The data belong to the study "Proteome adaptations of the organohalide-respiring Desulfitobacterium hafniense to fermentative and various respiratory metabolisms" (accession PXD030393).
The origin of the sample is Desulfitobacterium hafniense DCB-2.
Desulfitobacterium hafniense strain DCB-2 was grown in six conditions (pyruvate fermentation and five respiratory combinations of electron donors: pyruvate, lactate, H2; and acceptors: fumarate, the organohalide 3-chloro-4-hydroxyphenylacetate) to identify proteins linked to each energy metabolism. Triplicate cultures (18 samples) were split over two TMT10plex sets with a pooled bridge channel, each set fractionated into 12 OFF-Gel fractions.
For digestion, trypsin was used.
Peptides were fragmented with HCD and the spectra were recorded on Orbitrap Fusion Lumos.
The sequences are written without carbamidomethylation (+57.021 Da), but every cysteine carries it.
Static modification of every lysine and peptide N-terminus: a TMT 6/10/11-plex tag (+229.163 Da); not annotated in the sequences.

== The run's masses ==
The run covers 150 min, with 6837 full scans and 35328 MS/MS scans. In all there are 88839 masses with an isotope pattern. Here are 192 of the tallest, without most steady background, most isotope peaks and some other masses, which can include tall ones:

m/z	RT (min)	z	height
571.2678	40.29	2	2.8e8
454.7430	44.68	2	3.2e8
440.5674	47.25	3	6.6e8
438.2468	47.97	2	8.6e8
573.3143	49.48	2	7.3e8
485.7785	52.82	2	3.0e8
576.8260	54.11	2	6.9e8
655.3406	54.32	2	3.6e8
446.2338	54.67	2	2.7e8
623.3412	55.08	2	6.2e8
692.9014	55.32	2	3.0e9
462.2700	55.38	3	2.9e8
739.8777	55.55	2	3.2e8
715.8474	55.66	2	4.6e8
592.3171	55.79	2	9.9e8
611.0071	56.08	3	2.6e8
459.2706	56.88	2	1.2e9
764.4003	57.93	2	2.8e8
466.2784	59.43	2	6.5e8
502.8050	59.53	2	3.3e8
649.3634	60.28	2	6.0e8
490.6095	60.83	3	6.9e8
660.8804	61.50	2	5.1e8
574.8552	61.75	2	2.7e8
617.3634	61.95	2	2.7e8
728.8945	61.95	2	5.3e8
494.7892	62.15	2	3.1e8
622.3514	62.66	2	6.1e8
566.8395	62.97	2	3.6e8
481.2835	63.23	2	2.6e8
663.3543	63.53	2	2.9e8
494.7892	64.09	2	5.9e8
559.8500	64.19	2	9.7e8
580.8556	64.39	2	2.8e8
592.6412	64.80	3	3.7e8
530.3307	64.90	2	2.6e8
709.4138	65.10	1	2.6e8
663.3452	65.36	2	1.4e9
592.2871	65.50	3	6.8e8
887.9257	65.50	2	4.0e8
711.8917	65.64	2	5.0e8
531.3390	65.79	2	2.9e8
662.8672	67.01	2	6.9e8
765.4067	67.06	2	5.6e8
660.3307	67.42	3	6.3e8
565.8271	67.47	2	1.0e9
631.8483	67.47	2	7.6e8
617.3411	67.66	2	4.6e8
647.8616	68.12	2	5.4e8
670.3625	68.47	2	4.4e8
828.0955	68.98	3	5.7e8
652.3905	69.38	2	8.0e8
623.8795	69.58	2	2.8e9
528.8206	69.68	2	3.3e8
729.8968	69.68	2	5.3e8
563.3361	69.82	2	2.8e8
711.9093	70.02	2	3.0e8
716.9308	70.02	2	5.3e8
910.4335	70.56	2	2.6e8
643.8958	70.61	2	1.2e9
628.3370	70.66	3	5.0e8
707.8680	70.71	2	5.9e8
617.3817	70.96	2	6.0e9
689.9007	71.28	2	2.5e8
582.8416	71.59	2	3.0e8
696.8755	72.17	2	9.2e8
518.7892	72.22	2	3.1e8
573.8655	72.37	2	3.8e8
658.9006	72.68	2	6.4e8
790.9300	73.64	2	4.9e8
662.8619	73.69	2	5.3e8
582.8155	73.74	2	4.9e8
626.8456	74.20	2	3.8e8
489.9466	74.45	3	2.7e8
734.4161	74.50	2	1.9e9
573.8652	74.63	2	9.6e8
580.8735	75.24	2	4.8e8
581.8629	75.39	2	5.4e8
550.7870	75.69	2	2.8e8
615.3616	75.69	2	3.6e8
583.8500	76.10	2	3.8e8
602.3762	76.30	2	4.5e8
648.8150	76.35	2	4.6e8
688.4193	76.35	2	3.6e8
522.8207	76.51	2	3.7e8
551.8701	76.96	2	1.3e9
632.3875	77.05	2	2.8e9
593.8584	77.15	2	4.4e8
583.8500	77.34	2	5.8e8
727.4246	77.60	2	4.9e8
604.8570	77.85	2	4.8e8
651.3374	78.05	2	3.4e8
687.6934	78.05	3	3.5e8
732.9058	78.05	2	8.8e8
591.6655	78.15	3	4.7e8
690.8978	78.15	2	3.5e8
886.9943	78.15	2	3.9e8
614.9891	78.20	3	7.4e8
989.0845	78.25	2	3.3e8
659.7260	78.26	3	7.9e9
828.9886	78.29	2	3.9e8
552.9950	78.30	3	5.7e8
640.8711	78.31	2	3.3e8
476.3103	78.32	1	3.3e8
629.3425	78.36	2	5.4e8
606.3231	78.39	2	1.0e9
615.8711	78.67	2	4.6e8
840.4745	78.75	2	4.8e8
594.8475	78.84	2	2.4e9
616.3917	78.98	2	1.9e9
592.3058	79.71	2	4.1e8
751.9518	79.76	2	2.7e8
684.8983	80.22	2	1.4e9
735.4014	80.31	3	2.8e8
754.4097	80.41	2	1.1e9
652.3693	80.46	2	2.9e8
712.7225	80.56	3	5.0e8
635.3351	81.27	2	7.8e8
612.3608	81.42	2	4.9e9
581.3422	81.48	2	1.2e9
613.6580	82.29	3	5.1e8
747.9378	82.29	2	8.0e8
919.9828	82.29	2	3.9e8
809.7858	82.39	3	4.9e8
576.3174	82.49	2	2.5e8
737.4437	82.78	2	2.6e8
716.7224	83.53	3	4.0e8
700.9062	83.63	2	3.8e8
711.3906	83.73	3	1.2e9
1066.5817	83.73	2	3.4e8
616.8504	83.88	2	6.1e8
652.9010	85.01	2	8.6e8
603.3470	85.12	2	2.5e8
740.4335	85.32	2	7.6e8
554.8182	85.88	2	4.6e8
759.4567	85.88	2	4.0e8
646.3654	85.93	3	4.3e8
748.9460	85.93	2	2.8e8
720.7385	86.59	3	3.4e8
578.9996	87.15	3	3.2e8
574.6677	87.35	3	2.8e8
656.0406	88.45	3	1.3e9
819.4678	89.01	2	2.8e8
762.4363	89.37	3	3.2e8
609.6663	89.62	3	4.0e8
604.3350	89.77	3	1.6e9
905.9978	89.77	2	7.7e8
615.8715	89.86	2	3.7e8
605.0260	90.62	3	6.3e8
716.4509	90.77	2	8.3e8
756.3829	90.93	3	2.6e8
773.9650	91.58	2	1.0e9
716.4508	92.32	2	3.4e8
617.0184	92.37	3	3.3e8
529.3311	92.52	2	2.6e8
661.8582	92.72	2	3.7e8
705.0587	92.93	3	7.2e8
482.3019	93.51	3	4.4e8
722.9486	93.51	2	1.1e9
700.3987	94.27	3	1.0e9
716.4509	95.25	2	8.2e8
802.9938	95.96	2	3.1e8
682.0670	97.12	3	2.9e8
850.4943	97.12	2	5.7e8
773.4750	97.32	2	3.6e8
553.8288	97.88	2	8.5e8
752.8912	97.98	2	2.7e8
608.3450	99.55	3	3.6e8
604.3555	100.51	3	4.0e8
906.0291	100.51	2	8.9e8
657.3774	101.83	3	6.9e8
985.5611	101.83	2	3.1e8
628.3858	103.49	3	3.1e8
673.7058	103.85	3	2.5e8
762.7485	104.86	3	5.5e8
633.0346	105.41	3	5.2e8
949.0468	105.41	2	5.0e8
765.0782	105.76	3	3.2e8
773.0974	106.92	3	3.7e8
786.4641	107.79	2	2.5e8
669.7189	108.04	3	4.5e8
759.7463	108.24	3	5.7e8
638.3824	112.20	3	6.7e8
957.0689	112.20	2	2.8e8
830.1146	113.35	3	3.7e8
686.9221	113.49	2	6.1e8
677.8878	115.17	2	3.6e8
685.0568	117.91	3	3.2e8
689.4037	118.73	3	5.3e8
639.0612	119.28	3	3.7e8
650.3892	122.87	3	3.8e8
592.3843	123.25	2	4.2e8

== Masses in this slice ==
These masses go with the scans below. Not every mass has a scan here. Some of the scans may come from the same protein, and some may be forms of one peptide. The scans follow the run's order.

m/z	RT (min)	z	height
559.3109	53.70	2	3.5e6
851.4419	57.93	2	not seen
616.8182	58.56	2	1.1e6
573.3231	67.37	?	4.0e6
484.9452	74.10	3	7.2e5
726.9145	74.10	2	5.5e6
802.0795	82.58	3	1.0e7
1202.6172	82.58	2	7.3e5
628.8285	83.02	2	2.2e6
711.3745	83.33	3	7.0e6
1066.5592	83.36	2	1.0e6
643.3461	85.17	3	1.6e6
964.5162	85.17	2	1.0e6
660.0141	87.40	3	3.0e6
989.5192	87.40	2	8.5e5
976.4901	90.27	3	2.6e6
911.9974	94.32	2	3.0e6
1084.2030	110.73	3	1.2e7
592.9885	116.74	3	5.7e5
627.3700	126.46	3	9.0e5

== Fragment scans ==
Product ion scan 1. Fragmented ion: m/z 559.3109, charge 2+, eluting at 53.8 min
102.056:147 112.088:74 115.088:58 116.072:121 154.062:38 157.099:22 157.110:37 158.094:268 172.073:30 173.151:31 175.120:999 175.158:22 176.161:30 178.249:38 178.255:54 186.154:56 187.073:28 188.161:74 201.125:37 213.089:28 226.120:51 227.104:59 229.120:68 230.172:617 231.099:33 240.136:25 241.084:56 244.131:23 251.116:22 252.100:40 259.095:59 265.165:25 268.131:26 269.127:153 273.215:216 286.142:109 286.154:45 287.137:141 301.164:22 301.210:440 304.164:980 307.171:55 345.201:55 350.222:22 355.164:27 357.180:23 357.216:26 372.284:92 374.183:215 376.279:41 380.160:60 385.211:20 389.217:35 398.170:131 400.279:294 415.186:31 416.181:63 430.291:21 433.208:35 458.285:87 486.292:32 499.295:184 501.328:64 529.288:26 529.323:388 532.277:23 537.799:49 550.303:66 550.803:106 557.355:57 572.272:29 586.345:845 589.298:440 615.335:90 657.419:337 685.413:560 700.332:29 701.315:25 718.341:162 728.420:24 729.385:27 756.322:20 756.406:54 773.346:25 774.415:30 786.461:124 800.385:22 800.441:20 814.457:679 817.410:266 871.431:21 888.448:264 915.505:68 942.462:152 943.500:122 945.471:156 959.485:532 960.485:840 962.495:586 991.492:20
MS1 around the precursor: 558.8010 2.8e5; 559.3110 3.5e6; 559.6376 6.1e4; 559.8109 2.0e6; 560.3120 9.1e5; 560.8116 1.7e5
Match: AVEGVEER - 99%
Peak labels:
- 175.120: y1
- 304.164: y2
- 433.208: y3
- 532.277: y4
- 589.298: y5
- 718.341: y6
- 817.410: y7
- 301.210: b1
- 400.279: b2
- 529.323: b3
- 586.345: b4
- 685.413: b5
- 814.457: b6
- 943.500: b7
- 157.110: y1-H2O
- 158.094: y1-NH3
- 286.154: y2-H2O
- 287.137: y2-NH3
- 416.181: y3-NH3
- 572.272: y5-NH3
- 700.332: y6-H2O
- 701.315: y6-NH3
- 800.385: y7-NH3
- 273.215: a1
- 372.284: a2
- 501.328: a3
- 657.419: a5
- 786.461: a6
- 915.505: a7
- 550.303: parent-H2O²⁺
- 550.803: parent-NH3²⁺
- 157.099: int. GV
- 187.073: int. EG
- 201.125: int. VE-CO
- 229.120: int. VE
- 231.099: int. EE-CO
- 241.084: int. EE-H2O
- 259.095: int. EE
- 268.131: int. VEG-H2O
- 286.142: int. VEG
- 385.211: int. VEGV
- 415.186: int. EGVE
- 102.056: E immonium
- 112.088: R-NH3 immonium
- 230.172: whole tag

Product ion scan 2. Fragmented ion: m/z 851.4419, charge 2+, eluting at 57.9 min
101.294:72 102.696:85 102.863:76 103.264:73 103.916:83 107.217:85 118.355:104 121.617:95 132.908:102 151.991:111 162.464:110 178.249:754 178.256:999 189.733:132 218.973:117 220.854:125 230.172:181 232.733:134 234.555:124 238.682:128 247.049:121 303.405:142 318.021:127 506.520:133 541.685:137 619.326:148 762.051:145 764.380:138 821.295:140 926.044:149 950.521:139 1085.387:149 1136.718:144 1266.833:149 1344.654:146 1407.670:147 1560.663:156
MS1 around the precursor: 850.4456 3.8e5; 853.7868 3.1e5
Match: unknown

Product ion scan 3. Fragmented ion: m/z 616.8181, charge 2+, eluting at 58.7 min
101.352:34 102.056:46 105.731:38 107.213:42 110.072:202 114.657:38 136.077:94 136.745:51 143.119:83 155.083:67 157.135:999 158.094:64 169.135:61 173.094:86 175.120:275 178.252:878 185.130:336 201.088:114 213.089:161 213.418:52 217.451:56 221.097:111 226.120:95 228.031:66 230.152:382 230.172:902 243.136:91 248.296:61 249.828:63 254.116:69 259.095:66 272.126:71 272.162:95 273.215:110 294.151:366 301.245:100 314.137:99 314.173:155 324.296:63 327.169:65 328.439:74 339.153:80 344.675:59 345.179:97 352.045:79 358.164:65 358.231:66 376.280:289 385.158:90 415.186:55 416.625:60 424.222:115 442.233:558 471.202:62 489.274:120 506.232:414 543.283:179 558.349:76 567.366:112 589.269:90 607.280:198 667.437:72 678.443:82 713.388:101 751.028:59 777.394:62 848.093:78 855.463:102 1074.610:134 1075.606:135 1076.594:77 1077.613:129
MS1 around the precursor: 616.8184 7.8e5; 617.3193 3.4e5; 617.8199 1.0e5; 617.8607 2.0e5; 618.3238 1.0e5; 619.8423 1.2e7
Match: no confident match

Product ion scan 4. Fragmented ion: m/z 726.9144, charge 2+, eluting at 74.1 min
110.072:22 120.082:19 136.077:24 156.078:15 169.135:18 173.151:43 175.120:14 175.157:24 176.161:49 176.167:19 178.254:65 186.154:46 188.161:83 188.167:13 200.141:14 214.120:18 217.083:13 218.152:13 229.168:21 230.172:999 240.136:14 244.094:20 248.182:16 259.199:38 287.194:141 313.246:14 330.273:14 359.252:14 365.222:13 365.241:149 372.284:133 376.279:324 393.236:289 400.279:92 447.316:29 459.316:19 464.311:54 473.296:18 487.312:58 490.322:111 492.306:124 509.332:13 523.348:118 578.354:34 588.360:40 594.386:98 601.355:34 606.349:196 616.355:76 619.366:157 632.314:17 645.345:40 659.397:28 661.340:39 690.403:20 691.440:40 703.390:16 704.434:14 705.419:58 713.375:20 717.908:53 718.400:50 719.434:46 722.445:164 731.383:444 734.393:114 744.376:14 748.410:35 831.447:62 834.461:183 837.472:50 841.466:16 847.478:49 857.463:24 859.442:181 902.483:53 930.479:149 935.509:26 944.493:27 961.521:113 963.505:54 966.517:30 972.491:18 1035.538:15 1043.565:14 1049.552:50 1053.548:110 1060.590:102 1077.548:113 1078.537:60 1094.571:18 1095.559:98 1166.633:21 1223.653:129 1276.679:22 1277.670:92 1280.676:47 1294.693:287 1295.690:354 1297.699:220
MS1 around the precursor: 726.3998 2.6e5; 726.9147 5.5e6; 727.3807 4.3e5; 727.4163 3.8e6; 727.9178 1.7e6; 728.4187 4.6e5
Match: GISEDQAFK - 99%
Peak labels:
- 376.279: y1
- 523.348: y2
- 594.386: y3
- 722.445: y4
- 837.472: y5
- 966.517: y6
- 1053.548: y7
- 1166.633: y8
- 287.194: b1
- 400.279: b2
- 487.312: b3
- 616.355: b4
- 731.383: b5
- 859.442: b6
- 930.479: b7
- 1077.548: b8
- 359.252: y1-NH3
- 704.434: y4-H2O
- 705.419: y4-NH3
- 1035.538: y7-H2O
- 713.375: b5-H2O
- 259.199: a1
- 372.284: a2
- 459.316: a3
- 588.360: a4
- 703.390: a5
- 831.447: a6
- 902.483: a7
- 1049.552: a8
- 717.908: parent-H2O²⁺
- 718.400: parent-NH3²⁺
- 120.082: F immonium
- 230.172: whole tag

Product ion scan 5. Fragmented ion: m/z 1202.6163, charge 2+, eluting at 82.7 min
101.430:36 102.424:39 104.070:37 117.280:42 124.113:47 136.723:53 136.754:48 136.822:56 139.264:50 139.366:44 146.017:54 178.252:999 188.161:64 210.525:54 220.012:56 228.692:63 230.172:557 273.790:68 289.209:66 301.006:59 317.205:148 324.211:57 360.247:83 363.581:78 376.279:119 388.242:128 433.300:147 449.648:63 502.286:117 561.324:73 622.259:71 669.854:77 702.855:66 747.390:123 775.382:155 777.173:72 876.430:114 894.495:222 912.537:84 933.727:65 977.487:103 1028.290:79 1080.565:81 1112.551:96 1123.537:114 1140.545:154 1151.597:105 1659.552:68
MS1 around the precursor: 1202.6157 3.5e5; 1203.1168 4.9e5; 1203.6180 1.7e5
Match: SANSGETTYIAADAEFNGK - 99%
Peak labels:
- 376.279: y1
- 433.300: y2
- 894.495: y6
- 1080.565: y8
- 1151.597: y9
- 317.205: b1
- 388.242: b2
- 502.286: b3
- 775.382: b6
- 876.430: b7
- 977.487: b8
- 1140.545: b9
- 289.209: a1
- 360.247: a2
- 747.390: a6
- 1112.551: a9
- 230.172: whole tag

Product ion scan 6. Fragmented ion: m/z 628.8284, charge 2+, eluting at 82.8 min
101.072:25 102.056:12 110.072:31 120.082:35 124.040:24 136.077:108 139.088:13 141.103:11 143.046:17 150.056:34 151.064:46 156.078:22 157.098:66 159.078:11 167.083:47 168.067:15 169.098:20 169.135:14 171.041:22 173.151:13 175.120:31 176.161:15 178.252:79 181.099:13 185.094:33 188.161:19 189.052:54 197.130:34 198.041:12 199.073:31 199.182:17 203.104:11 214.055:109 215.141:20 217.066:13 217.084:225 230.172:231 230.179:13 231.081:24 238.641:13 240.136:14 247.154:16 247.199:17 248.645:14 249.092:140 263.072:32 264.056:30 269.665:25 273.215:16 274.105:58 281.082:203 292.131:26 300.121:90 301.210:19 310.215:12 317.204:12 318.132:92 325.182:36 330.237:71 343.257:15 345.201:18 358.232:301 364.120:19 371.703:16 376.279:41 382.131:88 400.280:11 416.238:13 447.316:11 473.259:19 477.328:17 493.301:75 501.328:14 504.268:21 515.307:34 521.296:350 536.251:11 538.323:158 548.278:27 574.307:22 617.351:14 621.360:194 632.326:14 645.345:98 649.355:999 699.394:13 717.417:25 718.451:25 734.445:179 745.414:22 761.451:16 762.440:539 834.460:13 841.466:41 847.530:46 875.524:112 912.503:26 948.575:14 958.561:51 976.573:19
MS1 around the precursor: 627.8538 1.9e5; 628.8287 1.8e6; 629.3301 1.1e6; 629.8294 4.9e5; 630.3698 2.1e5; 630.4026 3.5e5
Match: QYQLITM[Oxidation]D - 99%
Peak labels:
- 281.082: y2
- 382.131: y3
- 358.232: b1
- 521.296: b2
- 649.355: b3
- 762.440: b4
- 875.524: b5
- 976.573: b6
- 217.084: y2-CH4SO
- 263.072: y2-H2O
- 318.132: y3-CH4SO
- 364.120: y3-H2O
- 504.268: b2-NH3
- 632.326: b3-NH3
- 745.414: b4-NH3
- 958.561: b6-H2O
- 330.237: a1
- 493.301: a2
- 621.360: a3
- 734.445: a4
- 847.530: a5
- 948.575: a6
- 197.130: int. IT-H2O
- 215.141: int. IT
- 231.081: int. TM[Oxidation]-H2O
- 249.092: int. TM[Oxidation]
- 292.131: int. YQ
- 101.072: Q immonium
- 136.077: Y immonium
- 230.172: whole tag

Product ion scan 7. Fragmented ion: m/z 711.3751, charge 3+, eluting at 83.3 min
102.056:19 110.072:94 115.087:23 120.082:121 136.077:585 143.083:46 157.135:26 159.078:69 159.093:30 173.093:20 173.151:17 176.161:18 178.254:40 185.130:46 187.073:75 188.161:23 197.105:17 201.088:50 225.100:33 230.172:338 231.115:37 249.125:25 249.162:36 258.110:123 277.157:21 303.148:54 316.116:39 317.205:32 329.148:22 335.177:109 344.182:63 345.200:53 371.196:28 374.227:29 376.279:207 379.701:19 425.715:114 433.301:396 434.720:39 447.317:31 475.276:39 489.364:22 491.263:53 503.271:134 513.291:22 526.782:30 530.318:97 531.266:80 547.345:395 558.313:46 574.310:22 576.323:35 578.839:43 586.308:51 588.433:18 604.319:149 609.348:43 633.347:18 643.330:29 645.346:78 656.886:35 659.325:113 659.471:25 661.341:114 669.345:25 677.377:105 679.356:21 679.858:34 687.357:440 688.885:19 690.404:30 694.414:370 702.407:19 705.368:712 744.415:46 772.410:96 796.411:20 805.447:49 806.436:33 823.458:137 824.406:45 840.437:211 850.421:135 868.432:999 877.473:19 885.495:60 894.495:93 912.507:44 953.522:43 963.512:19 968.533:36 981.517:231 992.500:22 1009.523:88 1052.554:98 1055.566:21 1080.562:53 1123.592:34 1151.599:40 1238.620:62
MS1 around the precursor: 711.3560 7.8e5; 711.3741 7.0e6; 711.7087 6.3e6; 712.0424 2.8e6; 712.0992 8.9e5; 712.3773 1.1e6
Against scan 5, the neutral mass is about 272.11 Da lighter. The peaks in common include that scan's b1, y1, y2, y6, y8 and y9. Shifted by that mass: scan 5's b6 to 503.271 (b3 here), b7 to 604.319 (b4 here), b8 to 705.368 (b5 here), b9 to 868.432 (b6 here).
Match: SGETTYIAADAEFNGK - 99%
Peak labels:
- 376.279: y1
- 433.301: y2
- 547.345: y3
- 694.414: y4
- 823.458: y5
- 894.495: y6
- 1009.523: y7
- 1080.562: y8
- 1151.599: y9
- 317.205: b1
- 374.227: b2
- 503.271: b3
- 604.319: b4
- 705.368: b5
- 868.432: b6
- 981.517: b7
- 1052.554: b8
- 1123.592: b9
- 1238.620: b10
- 530.318: y3-NH3
- 805.447: y5-H2O
- 806.436: y5-NH3
- 877.473: y6-NH3
- 992.500: y7-NH3
- 586.308: b4-H2O
- 687.357: b5-H2O
- 850.421: b6-H2O
- 963.512: b7-H2O
- 475.276: a3
- 576.323: a4
- 677.377: a5
- 840.437: a6
- 953.522: a7
- 115.087: int. AA-CO
- 143.083: int. AA
- 157.135: int. IA-CO
- 159.078: int. GE-CO
- 173.093: int. AE-CO
- 185.130: int. IA
- 187.073: int. GE
- 201.088: int. AE
- 249.162: int. YI-CO
- 258.110: int. AAD
- 277.157: int. YI
- 316.116: int. DAE
- 329.148: int. AADA
- 371.196: int. IAAD
- 102.056: E immonium
- 120.082: F immonium
- 136.077: Y immonium
- 230.172: whole tag

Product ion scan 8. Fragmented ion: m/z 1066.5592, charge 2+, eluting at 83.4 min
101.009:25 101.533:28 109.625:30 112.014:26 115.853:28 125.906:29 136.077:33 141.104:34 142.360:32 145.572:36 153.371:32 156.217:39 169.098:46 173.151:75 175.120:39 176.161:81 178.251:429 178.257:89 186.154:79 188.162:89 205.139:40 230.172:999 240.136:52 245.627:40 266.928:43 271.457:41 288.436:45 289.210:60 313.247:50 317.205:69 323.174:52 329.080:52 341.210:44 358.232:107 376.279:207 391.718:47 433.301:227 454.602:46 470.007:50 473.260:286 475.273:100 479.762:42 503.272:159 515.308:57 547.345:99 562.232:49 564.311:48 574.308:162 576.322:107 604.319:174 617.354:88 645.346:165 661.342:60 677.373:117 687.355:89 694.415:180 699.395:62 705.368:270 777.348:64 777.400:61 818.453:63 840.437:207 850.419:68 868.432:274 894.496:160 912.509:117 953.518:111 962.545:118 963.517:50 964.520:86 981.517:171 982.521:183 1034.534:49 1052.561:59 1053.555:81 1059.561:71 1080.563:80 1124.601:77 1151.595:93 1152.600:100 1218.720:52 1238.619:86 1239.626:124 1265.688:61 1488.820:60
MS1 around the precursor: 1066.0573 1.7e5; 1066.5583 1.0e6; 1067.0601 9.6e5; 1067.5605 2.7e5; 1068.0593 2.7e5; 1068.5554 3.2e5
Same neutral mass as scan 7, at another charge and at about the same time. The peaks in common include scan 7's b10, y1, y2, y3, y4, y6, y8 and y9.
Match: SGETTYIAADAEFNGK - 99%
Peak labels:
- 376.279: y1
- 433.301: y2
- 547.345: y3
- 694.415: y4
- 894.496: y6
- 1080.563: y8
- 1151.595: y9
- 317.205: b1
- 503.272: b3
- 604.319: b4
- 705.368: b5
- 868.432: b6
- 981.517: b7
- 1052.561: b8
- 1238.619: b10
- 687.355: b5-H2O
- 850.419: b6-H2O
- 289.210: a1
- 475.273: a3
- 576.322: a4
- 677.373: a5
- 840.437: a6
- 953.518: a7
- 136.077: Y immonium
- 230.172: whole tag
- 982.521: b7 isotope
- 1152.600: y9 isotope
- 1239.626: b10 isotope

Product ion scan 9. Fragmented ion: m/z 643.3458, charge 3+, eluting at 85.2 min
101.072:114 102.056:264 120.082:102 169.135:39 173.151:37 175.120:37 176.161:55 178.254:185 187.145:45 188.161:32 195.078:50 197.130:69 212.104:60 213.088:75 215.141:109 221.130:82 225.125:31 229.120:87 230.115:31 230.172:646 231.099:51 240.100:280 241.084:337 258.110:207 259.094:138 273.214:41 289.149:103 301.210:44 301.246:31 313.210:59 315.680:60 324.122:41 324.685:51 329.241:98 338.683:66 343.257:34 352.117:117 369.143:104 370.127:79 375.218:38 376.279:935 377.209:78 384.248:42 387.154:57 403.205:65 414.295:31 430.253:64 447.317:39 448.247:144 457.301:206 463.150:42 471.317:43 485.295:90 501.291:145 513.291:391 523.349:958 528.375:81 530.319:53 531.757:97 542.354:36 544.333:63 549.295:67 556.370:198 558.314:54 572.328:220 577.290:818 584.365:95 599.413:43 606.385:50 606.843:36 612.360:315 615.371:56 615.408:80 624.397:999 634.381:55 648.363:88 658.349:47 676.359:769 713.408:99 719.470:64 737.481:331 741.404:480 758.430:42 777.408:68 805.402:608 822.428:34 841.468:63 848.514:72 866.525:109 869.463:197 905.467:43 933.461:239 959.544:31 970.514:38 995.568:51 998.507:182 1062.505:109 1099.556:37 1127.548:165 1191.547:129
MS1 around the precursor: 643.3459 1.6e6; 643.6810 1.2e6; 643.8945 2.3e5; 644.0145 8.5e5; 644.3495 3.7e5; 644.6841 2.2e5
Match: M[Oxidation]AEVEQEELTFK - 99%
Peak labels:
- 376.279: y1
- 523.349: y2
- 624.397: y3
- 737.481: y4
- 866.525: y5
- 995.568: y6
- 377.209: b1
- 448.247: b2
- 577.290: b3
- 676.359: b4
- 805.402: b5
- 933.461: b6
- 1062.505: b7
- 1191.547: b8
- 606.385: y3-H2O
- 719.470: y4-H2O
- 848.514: y5-H2O
- 384.248: b2-CH4SO
- 513.291: b3-CH4SO
- 612.360: b4-CH4SO
- 658.349: b4-H2O
- 741.404: b5-CH4SO
- 869.463: b6-CH4SO
- 998.507: b7-CH4SO
- 1127.548: b8-CH4SO
- 549.295: a3
- 648.363: a4
- 777.408: a5
- 905.467: a6
- 187.145: int. LT-CO
- 197.130: int. LT-H2O
- 215.141: int. LT
- 229.120: int. EV
- 230.115: int. EQ-CO
- 231.099: int. EE-CO
- 240.100: int. EQ-H2O
- 241.084: int. EE-H2O
- 258.110: int. EQ
- 259.094: int. EE
- 369.143: int. EQE-H2O
- 387.154: int. EQE
- 101.072: Q immonium
- 102.056: E immonium
- 120.082: F immonium
- 230.172: whole tag

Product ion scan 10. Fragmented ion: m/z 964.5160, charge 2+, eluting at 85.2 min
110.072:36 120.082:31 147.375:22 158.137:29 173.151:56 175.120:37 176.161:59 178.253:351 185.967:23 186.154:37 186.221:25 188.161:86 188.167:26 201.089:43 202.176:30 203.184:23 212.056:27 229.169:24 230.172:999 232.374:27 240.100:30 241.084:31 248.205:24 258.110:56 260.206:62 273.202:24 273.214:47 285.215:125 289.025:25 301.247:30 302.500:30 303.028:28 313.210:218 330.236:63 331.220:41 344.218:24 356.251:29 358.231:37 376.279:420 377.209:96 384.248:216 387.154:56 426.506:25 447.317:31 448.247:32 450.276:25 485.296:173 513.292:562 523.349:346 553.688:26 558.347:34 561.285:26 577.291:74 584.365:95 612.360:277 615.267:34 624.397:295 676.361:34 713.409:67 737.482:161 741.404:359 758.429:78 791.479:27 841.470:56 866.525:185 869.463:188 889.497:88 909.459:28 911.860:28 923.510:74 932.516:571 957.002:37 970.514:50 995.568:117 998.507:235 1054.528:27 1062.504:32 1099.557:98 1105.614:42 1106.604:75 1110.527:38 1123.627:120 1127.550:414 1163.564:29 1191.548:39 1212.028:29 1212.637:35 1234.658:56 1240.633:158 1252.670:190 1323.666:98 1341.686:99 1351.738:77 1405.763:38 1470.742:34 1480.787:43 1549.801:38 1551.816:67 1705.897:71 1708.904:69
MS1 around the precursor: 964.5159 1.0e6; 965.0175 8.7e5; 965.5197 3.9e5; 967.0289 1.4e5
Same neutral mass as scan 9, in a different charge state and at about the same time. Shared peaks include scan 9's b7, b8, y1, y2, y3, y4, y5 and y6.
Match: M[Oxidation]AEVEQEELTFK - 99%
Peak labels:
- 376.279: y1
- 523.349: y2
- 624.397: y3
- 737.482: y4
- 866.525: y5
- 995.568: y6
- 1123.627: y7
- 1252.670: y8
- 1351.738: y9
- 1480.787: y10
- 1551.816: y11
- 377.209: b1
- 448.247: b2
- 577.291: b3
- 676.361: b4
- 1062.504: b7
- 1191.548: b8
- 1105.614: y7-H2O
- 1106.604: y7-NH3
- 1234.658: y8-H2O
- 384.248: b2-CH4SO
- 513.292: b3-CH4SO
- 612.360: b4-CH4SO
- 741.404: b5-CH4SO
- 869.463: b6-CH4SO
- 998.507: b7-CH4SO
- 1127.550: b8-CH4SO
- 1240.633: b9-CH4SO
- 1341.686: b10-CH4SO
- 932.516: parent-CH4SO²⁺
- 387.154: int. EQE
- 120.082: F immonium
- 230.172: whole tag

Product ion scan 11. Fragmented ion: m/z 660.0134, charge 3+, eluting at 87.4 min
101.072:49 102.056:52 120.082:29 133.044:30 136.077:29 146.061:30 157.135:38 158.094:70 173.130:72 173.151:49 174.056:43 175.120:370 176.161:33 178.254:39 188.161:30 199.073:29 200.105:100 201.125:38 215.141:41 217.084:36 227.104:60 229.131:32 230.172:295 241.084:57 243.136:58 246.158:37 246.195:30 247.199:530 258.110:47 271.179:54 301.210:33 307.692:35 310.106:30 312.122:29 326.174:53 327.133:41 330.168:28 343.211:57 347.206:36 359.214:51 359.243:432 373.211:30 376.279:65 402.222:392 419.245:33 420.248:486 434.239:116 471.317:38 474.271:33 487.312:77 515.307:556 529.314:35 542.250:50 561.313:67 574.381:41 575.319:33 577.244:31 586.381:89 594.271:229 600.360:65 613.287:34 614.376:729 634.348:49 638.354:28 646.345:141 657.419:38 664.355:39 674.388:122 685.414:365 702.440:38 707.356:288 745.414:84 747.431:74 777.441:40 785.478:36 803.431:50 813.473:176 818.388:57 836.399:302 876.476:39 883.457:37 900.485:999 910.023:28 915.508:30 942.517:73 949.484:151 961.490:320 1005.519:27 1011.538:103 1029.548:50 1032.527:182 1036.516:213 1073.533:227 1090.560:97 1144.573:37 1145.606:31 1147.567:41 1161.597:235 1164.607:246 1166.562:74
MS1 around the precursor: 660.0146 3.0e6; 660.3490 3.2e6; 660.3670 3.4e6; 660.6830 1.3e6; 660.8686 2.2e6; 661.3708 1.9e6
Match: GDIVAQESLELCSTAR - 99%
Peak labels:
- 175.120: y1
- 246.158: y2
- 347.206: y3
- 434.239: y4
- 594.271: y5
- 707.356: y6
- 836.399: y7
- 949.484: y8
- 1036.516: y9
- 402.222: b2
- 515.307: b3
- 614.376: b4
- 685.414: b5
- 813.473: b6
- 942.517: b7
- 1029.548: b8
- 158.094: y1-NH3
- 229.131: y2-NH3
- 577.244: y5-NH3
- 818.388: y7-H2O
- 1011.538: b8-H2O
- 487.312: a3
- 586.381: a4
- 657.419: a5
- 785.478: a6
- 330.168: int. ESL
- 101.072: Q immonium
- 102.056: E immonium
- 133.044: C(cam) immonium
- 230.172: whole tag

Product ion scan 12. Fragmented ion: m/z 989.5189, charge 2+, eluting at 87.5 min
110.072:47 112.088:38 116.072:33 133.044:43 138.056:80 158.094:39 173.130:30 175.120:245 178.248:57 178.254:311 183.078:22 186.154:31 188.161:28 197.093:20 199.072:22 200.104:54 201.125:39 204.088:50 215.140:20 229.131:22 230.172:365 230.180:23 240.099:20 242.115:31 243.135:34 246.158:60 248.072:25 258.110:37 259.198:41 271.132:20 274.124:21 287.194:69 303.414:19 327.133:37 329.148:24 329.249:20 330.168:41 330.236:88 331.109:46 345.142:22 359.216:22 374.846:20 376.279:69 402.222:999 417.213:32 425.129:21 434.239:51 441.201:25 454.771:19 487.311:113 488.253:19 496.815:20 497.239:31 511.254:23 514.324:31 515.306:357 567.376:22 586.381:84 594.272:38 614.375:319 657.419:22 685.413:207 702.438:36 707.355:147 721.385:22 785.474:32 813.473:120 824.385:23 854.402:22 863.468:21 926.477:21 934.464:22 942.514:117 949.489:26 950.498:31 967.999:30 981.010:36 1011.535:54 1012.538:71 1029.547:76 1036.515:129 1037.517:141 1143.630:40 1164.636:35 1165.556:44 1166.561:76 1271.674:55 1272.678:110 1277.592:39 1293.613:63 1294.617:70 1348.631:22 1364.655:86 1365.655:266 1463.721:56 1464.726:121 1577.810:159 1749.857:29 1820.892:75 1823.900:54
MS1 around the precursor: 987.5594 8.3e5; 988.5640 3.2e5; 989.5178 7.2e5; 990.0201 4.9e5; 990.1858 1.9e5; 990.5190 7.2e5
Same neutral mass as scan 11, at another charge and at about the same time. Shared peaks include that scan's b8, y1, y2, y4, y5, y6, y8 and y9.
Match: GDIVAQESLELCSTAR - 99%
Peak labels:
- 175.120: y1
- 246.158: y2
- 434.239: y4
- 594.272: y5
- 707.355: y6
- 949.489: y8
- 1036.515: y9
- 1165.556: y10
- 1293.613: y11
- 1364.655: y12
- 1463.721: y13
- 287.194: b1
- 402.222: b2
- 515.306: b3
- 614.375: b4
- 685.413: b5
- 813.473: b6
- 942.514: b7
- 1029.547: b8
- 1271.674: b10
- 158.094: y1-NH3
- 229.131: y2-NH3
- 417.213: y4-NH3
- 1011.535: b8-H2O
- 259.198: a1
- 487.311: a3
- 586.381: a4
- 657.419: a5
- 785.474: a6
- 981.010: parent-NH3²⁺
- 173.130: int. SL-CO
- 200.104: int. AQ
- 201.125: int. SL
- 215.140: int. LE-CO
- 240.099: int. QE-H2O
- 243.135: int. LE
- 248.072: int. CS
- 258.110: int. QE
- 274.124: int. LC
- 327.133: int. QES-H2O
- 329.148: int. AQE
- 330.168: int. ESL
- 345.142: int. QES
- 112.088: R-NH3 immonium
- 133.044: C(cam) immonium
- 230.172: whole tag
- 1037.517: y9 isotope
- 1294.617: y11 isotope

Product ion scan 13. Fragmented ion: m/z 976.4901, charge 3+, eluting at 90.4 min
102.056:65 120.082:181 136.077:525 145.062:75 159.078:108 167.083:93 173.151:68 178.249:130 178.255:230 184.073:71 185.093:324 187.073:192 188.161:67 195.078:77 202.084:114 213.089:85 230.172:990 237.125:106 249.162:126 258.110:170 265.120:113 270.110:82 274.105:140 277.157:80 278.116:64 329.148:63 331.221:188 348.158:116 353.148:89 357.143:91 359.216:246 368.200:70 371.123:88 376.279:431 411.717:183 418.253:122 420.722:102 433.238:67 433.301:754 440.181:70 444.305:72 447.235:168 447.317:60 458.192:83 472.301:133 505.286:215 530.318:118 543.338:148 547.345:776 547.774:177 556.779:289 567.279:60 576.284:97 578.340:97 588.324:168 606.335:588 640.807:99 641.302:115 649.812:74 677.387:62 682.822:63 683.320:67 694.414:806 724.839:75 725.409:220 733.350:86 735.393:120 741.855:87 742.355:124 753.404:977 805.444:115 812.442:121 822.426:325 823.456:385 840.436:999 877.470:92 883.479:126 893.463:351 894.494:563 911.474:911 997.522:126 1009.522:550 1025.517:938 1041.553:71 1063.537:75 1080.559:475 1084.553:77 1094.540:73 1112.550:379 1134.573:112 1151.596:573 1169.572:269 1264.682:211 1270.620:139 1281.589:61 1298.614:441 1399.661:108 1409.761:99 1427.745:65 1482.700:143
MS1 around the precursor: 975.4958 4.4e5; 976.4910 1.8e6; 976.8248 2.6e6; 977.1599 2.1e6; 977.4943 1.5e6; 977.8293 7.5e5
Against scan 5, the neutral mass is about 523.23 Da heavier. Recurring here: that scan's y1, y2, y6, y8 and y9. Shifted by that mass: scan 5's b1 to 840.436 (b6 here), b2 to 911.474 (b7 here), b3 to 1025.517 (b8 here), b6 to 1298.614 (b11 here), b7 to 1399.661 (b12 here).
Match: TSSTFSANSGETTYIAADAEFNGK - 99%
Peak labels:
- 376.279: y1
- 433.301: y2
- 547.345: y3
- 694.414: y4
- 823.456: y5
- 894.494: y6
- 1009.522: y7
- 1080.559: y8
- 1151.596: y9
- 1264.682: y10
- 1427.745: y11
- 331.221: b1
- 418.253: b2
- 505.286: b3
- 606.335: b4
- 753.404: b5
- 840.436: b6
- 911.474: b7
- 1025.517: b8
- 1112.550: b9
- 1169.572: b10
- 1298.614: b11
- 1399.661: b12
- 530.318: y3-NH3
- 677.387: y4-NH3
- 805.444: y5-H2O
- 877.470: y6-NH3
- 1063.537: y8-NH3
- 1134.573: y9-NH3
- 588.324: b4-H2O
- 735.393: b5-H2O
- 822.426: b6-H2O
- 893.463: b7-H2O
- 1094.540: b9-H2O
- 1281.589: b11-NH3
- 1482.700: b13-H2O
- 578.340: a4
- 725.409: a5
- 812.442: a6
- 883.479: a7
- 997.522: a8
- 1084.553: a9
- 1270.620: a11
- 145.062: int. SG
- 159.078: int. SA
- 184.073: int. NS-H2O
- 187.073: int. GE
- 202.084: int. NS
- 237.125: int. TY-CO
- 249.162: int. YI-CO
- 258.110: int. AAD
- 265.120: int. TY
- 274.105: int. SGE
- 277.157: int. YI
- 329.148: int. AADA
- 348.158: int. AEF
- 102.056: E immonium
- 120.082: F immonium
- 136.077: Y immonium
- 230.172: whole tag

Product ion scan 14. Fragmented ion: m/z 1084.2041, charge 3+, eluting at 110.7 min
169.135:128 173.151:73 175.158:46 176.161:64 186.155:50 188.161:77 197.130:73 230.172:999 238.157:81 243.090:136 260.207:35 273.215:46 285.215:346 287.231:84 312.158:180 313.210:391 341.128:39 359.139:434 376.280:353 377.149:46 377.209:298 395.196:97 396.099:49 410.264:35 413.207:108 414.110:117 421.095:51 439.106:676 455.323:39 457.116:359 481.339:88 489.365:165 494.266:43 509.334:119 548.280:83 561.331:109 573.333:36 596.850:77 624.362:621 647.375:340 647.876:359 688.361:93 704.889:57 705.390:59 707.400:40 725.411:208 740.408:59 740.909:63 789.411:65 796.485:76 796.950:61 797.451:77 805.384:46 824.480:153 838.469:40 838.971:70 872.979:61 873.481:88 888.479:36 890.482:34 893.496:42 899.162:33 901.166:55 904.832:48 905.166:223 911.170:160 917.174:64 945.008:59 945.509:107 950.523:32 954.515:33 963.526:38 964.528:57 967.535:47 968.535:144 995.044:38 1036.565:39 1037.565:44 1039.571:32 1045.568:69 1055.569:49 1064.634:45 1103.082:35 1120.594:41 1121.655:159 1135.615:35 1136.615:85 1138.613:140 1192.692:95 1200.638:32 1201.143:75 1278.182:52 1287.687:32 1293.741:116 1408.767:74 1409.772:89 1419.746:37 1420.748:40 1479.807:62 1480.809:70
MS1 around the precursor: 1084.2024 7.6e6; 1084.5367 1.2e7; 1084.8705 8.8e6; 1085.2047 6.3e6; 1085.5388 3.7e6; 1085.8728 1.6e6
Match: unassigned

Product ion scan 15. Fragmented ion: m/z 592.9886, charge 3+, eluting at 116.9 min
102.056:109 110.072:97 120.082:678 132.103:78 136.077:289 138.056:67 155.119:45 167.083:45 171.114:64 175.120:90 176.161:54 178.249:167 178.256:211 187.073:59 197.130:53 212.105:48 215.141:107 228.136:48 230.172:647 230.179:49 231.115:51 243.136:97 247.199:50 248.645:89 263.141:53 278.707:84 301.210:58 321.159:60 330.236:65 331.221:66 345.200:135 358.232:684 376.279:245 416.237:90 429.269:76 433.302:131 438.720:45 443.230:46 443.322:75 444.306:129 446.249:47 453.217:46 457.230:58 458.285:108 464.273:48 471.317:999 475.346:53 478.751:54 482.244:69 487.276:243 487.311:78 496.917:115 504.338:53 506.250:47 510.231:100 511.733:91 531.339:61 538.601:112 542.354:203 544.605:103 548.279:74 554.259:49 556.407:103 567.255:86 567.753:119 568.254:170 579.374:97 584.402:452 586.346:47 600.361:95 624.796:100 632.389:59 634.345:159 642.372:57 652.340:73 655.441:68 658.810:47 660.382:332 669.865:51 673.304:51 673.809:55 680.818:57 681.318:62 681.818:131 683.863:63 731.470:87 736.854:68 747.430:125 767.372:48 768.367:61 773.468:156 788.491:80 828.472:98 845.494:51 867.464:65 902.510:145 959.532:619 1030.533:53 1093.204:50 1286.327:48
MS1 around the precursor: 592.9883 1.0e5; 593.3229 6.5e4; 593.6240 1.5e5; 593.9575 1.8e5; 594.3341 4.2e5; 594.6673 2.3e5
Match: ADAFIYDTLSIYR - 99%
Peak labels:
- 175.120: y1
- 867.464: y7
- 1030.533: y8
- 301.210: b1
- 416.237: b2
- 487.276: b3
- 634.345: b4
- 747.430: b5
- 321.159: y2-NH3
- 120.082: F immonium
- 136.077: Y immonium
- 230.172: whole tag

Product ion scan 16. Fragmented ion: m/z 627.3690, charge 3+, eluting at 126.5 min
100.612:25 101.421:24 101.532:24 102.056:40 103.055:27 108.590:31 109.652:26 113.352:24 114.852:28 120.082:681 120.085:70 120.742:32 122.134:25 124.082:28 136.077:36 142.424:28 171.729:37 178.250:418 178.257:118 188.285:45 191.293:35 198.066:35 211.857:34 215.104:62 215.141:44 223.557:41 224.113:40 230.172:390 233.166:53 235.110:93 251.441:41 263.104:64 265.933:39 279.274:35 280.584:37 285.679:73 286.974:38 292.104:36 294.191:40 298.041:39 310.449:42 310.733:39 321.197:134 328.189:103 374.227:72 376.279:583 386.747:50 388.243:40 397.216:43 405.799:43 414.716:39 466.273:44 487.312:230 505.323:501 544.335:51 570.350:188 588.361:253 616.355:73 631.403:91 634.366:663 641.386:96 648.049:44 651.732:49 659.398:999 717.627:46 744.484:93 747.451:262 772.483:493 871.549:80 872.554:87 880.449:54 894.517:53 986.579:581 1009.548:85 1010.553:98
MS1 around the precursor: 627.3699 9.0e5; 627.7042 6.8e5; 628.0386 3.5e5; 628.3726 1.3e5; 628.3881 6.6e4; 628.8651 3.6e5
Match: GSLTALVDFLEEK - 99%
Peak labels:
- 376.279: y1
- 505.323: y2
- 634.366: y3
- 747.451: y4
- 894.517: y5
- 1009.548: y6
- 374.227: b2
- 487.312: b3
- 588.361: b4
- 659.398: b5
- 772.483: b6
- 871.549: b7
- 986.579: b8
- 616.355: y3-H2O
- 570.350: b4-H2O
- 641.386: b5-H2O
- 631.403: a5
- 744.484: a6
- 215.104: int. VD
- 215.141: int. LT
- 235.110: int. DF-CO
- 263.104: int. DF
- 328.189: int. LVD
- 102.056: E immonium
- 120.082: F immonium
- 230.172: whole tag
- 872.554: b7 isotope
- 1010.553: y6 isotope

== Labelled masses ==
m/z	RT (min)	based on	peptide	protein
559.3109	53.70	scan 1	AVEGVEER	ATP-dependent RNA helicase CshA (B8G080)
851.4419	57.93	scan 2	unassigned	-
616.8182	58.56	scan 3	unassigned	-
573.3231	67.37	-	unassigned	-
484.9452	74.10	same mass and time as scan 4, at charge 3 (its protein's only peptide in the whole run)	GISEDQAFK	Uncharacterized protein (B8FZV6) (rests on one peptide)
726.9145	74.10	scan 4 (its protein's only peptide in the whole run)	GISEDQAFK	Uncharacterized protein (B8FZV6) (rests on one peptide)
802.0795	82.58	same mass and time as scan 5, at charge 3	SANSGETTYIAADAEFNGK	Polymer-forming cytoskeletal protein (B8FVN9)
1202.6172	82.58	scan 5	SANSGETTYIAADAEFNGK	Polymer-forming cytoskeletal protein (B8FVN9)
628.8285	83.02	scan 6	QYQLITM[Oxidation]D	4Fe-4S ferredoxin iron-sulfur binding domain protein (B8FTM0)
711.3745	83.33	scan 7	SGETTYIAADAEFNGK	Polymer-forming cytoskeletal protein (B8FVN9)
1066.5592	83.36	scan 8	SGETTYIAADAEFNGK	Polymer-forming cytoskeletal protein (B8FVN9)
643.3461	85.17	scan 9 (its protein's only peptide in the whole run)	M[Oxidation]AEVEQEELTFK	Permease (B8G165) (rests on one peptide)
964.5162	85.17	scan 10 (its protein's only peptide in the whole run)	M[Oxidation]AEVEQEELTFK	Permease (B8G165) (rests on one peptide)
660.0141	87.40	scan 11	GDIVAQESLELCSTAR	Polymer-forming cytoskeletal protein (B8FVN9)
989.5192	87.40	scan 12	GDIVAQESLELCSTAR	Polymer-forming cytoskeletal protein (B8FVN9)
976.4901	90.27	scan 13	TSSTFSANSGETTYIAADAEFNGK	Polymer-forming cytoskeletal protein (B8FVN9)
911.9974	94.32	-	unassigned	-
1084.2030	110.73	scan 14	unassigned	-
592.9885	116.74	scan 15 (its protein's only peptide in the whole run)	ADAFIYDTLSIYR	Extracellular solute-binding protein family 3 (B8FRQ2) (rests on one peptide)
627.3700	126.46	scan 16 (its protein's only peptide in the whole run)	GSLTALVDFLEEK	Transcriptional regulator, MarR family (B8FW64) (rests on one peptide)

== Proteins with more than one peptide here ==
- Scans 5, 7, 8, 11, 12 and 13: 4 peptides of Polymer-forming cytoskeletal protein (Dhaf_4436, B8FVN9). These scans cover residues 11-34 and 82-97 of its 187 residues.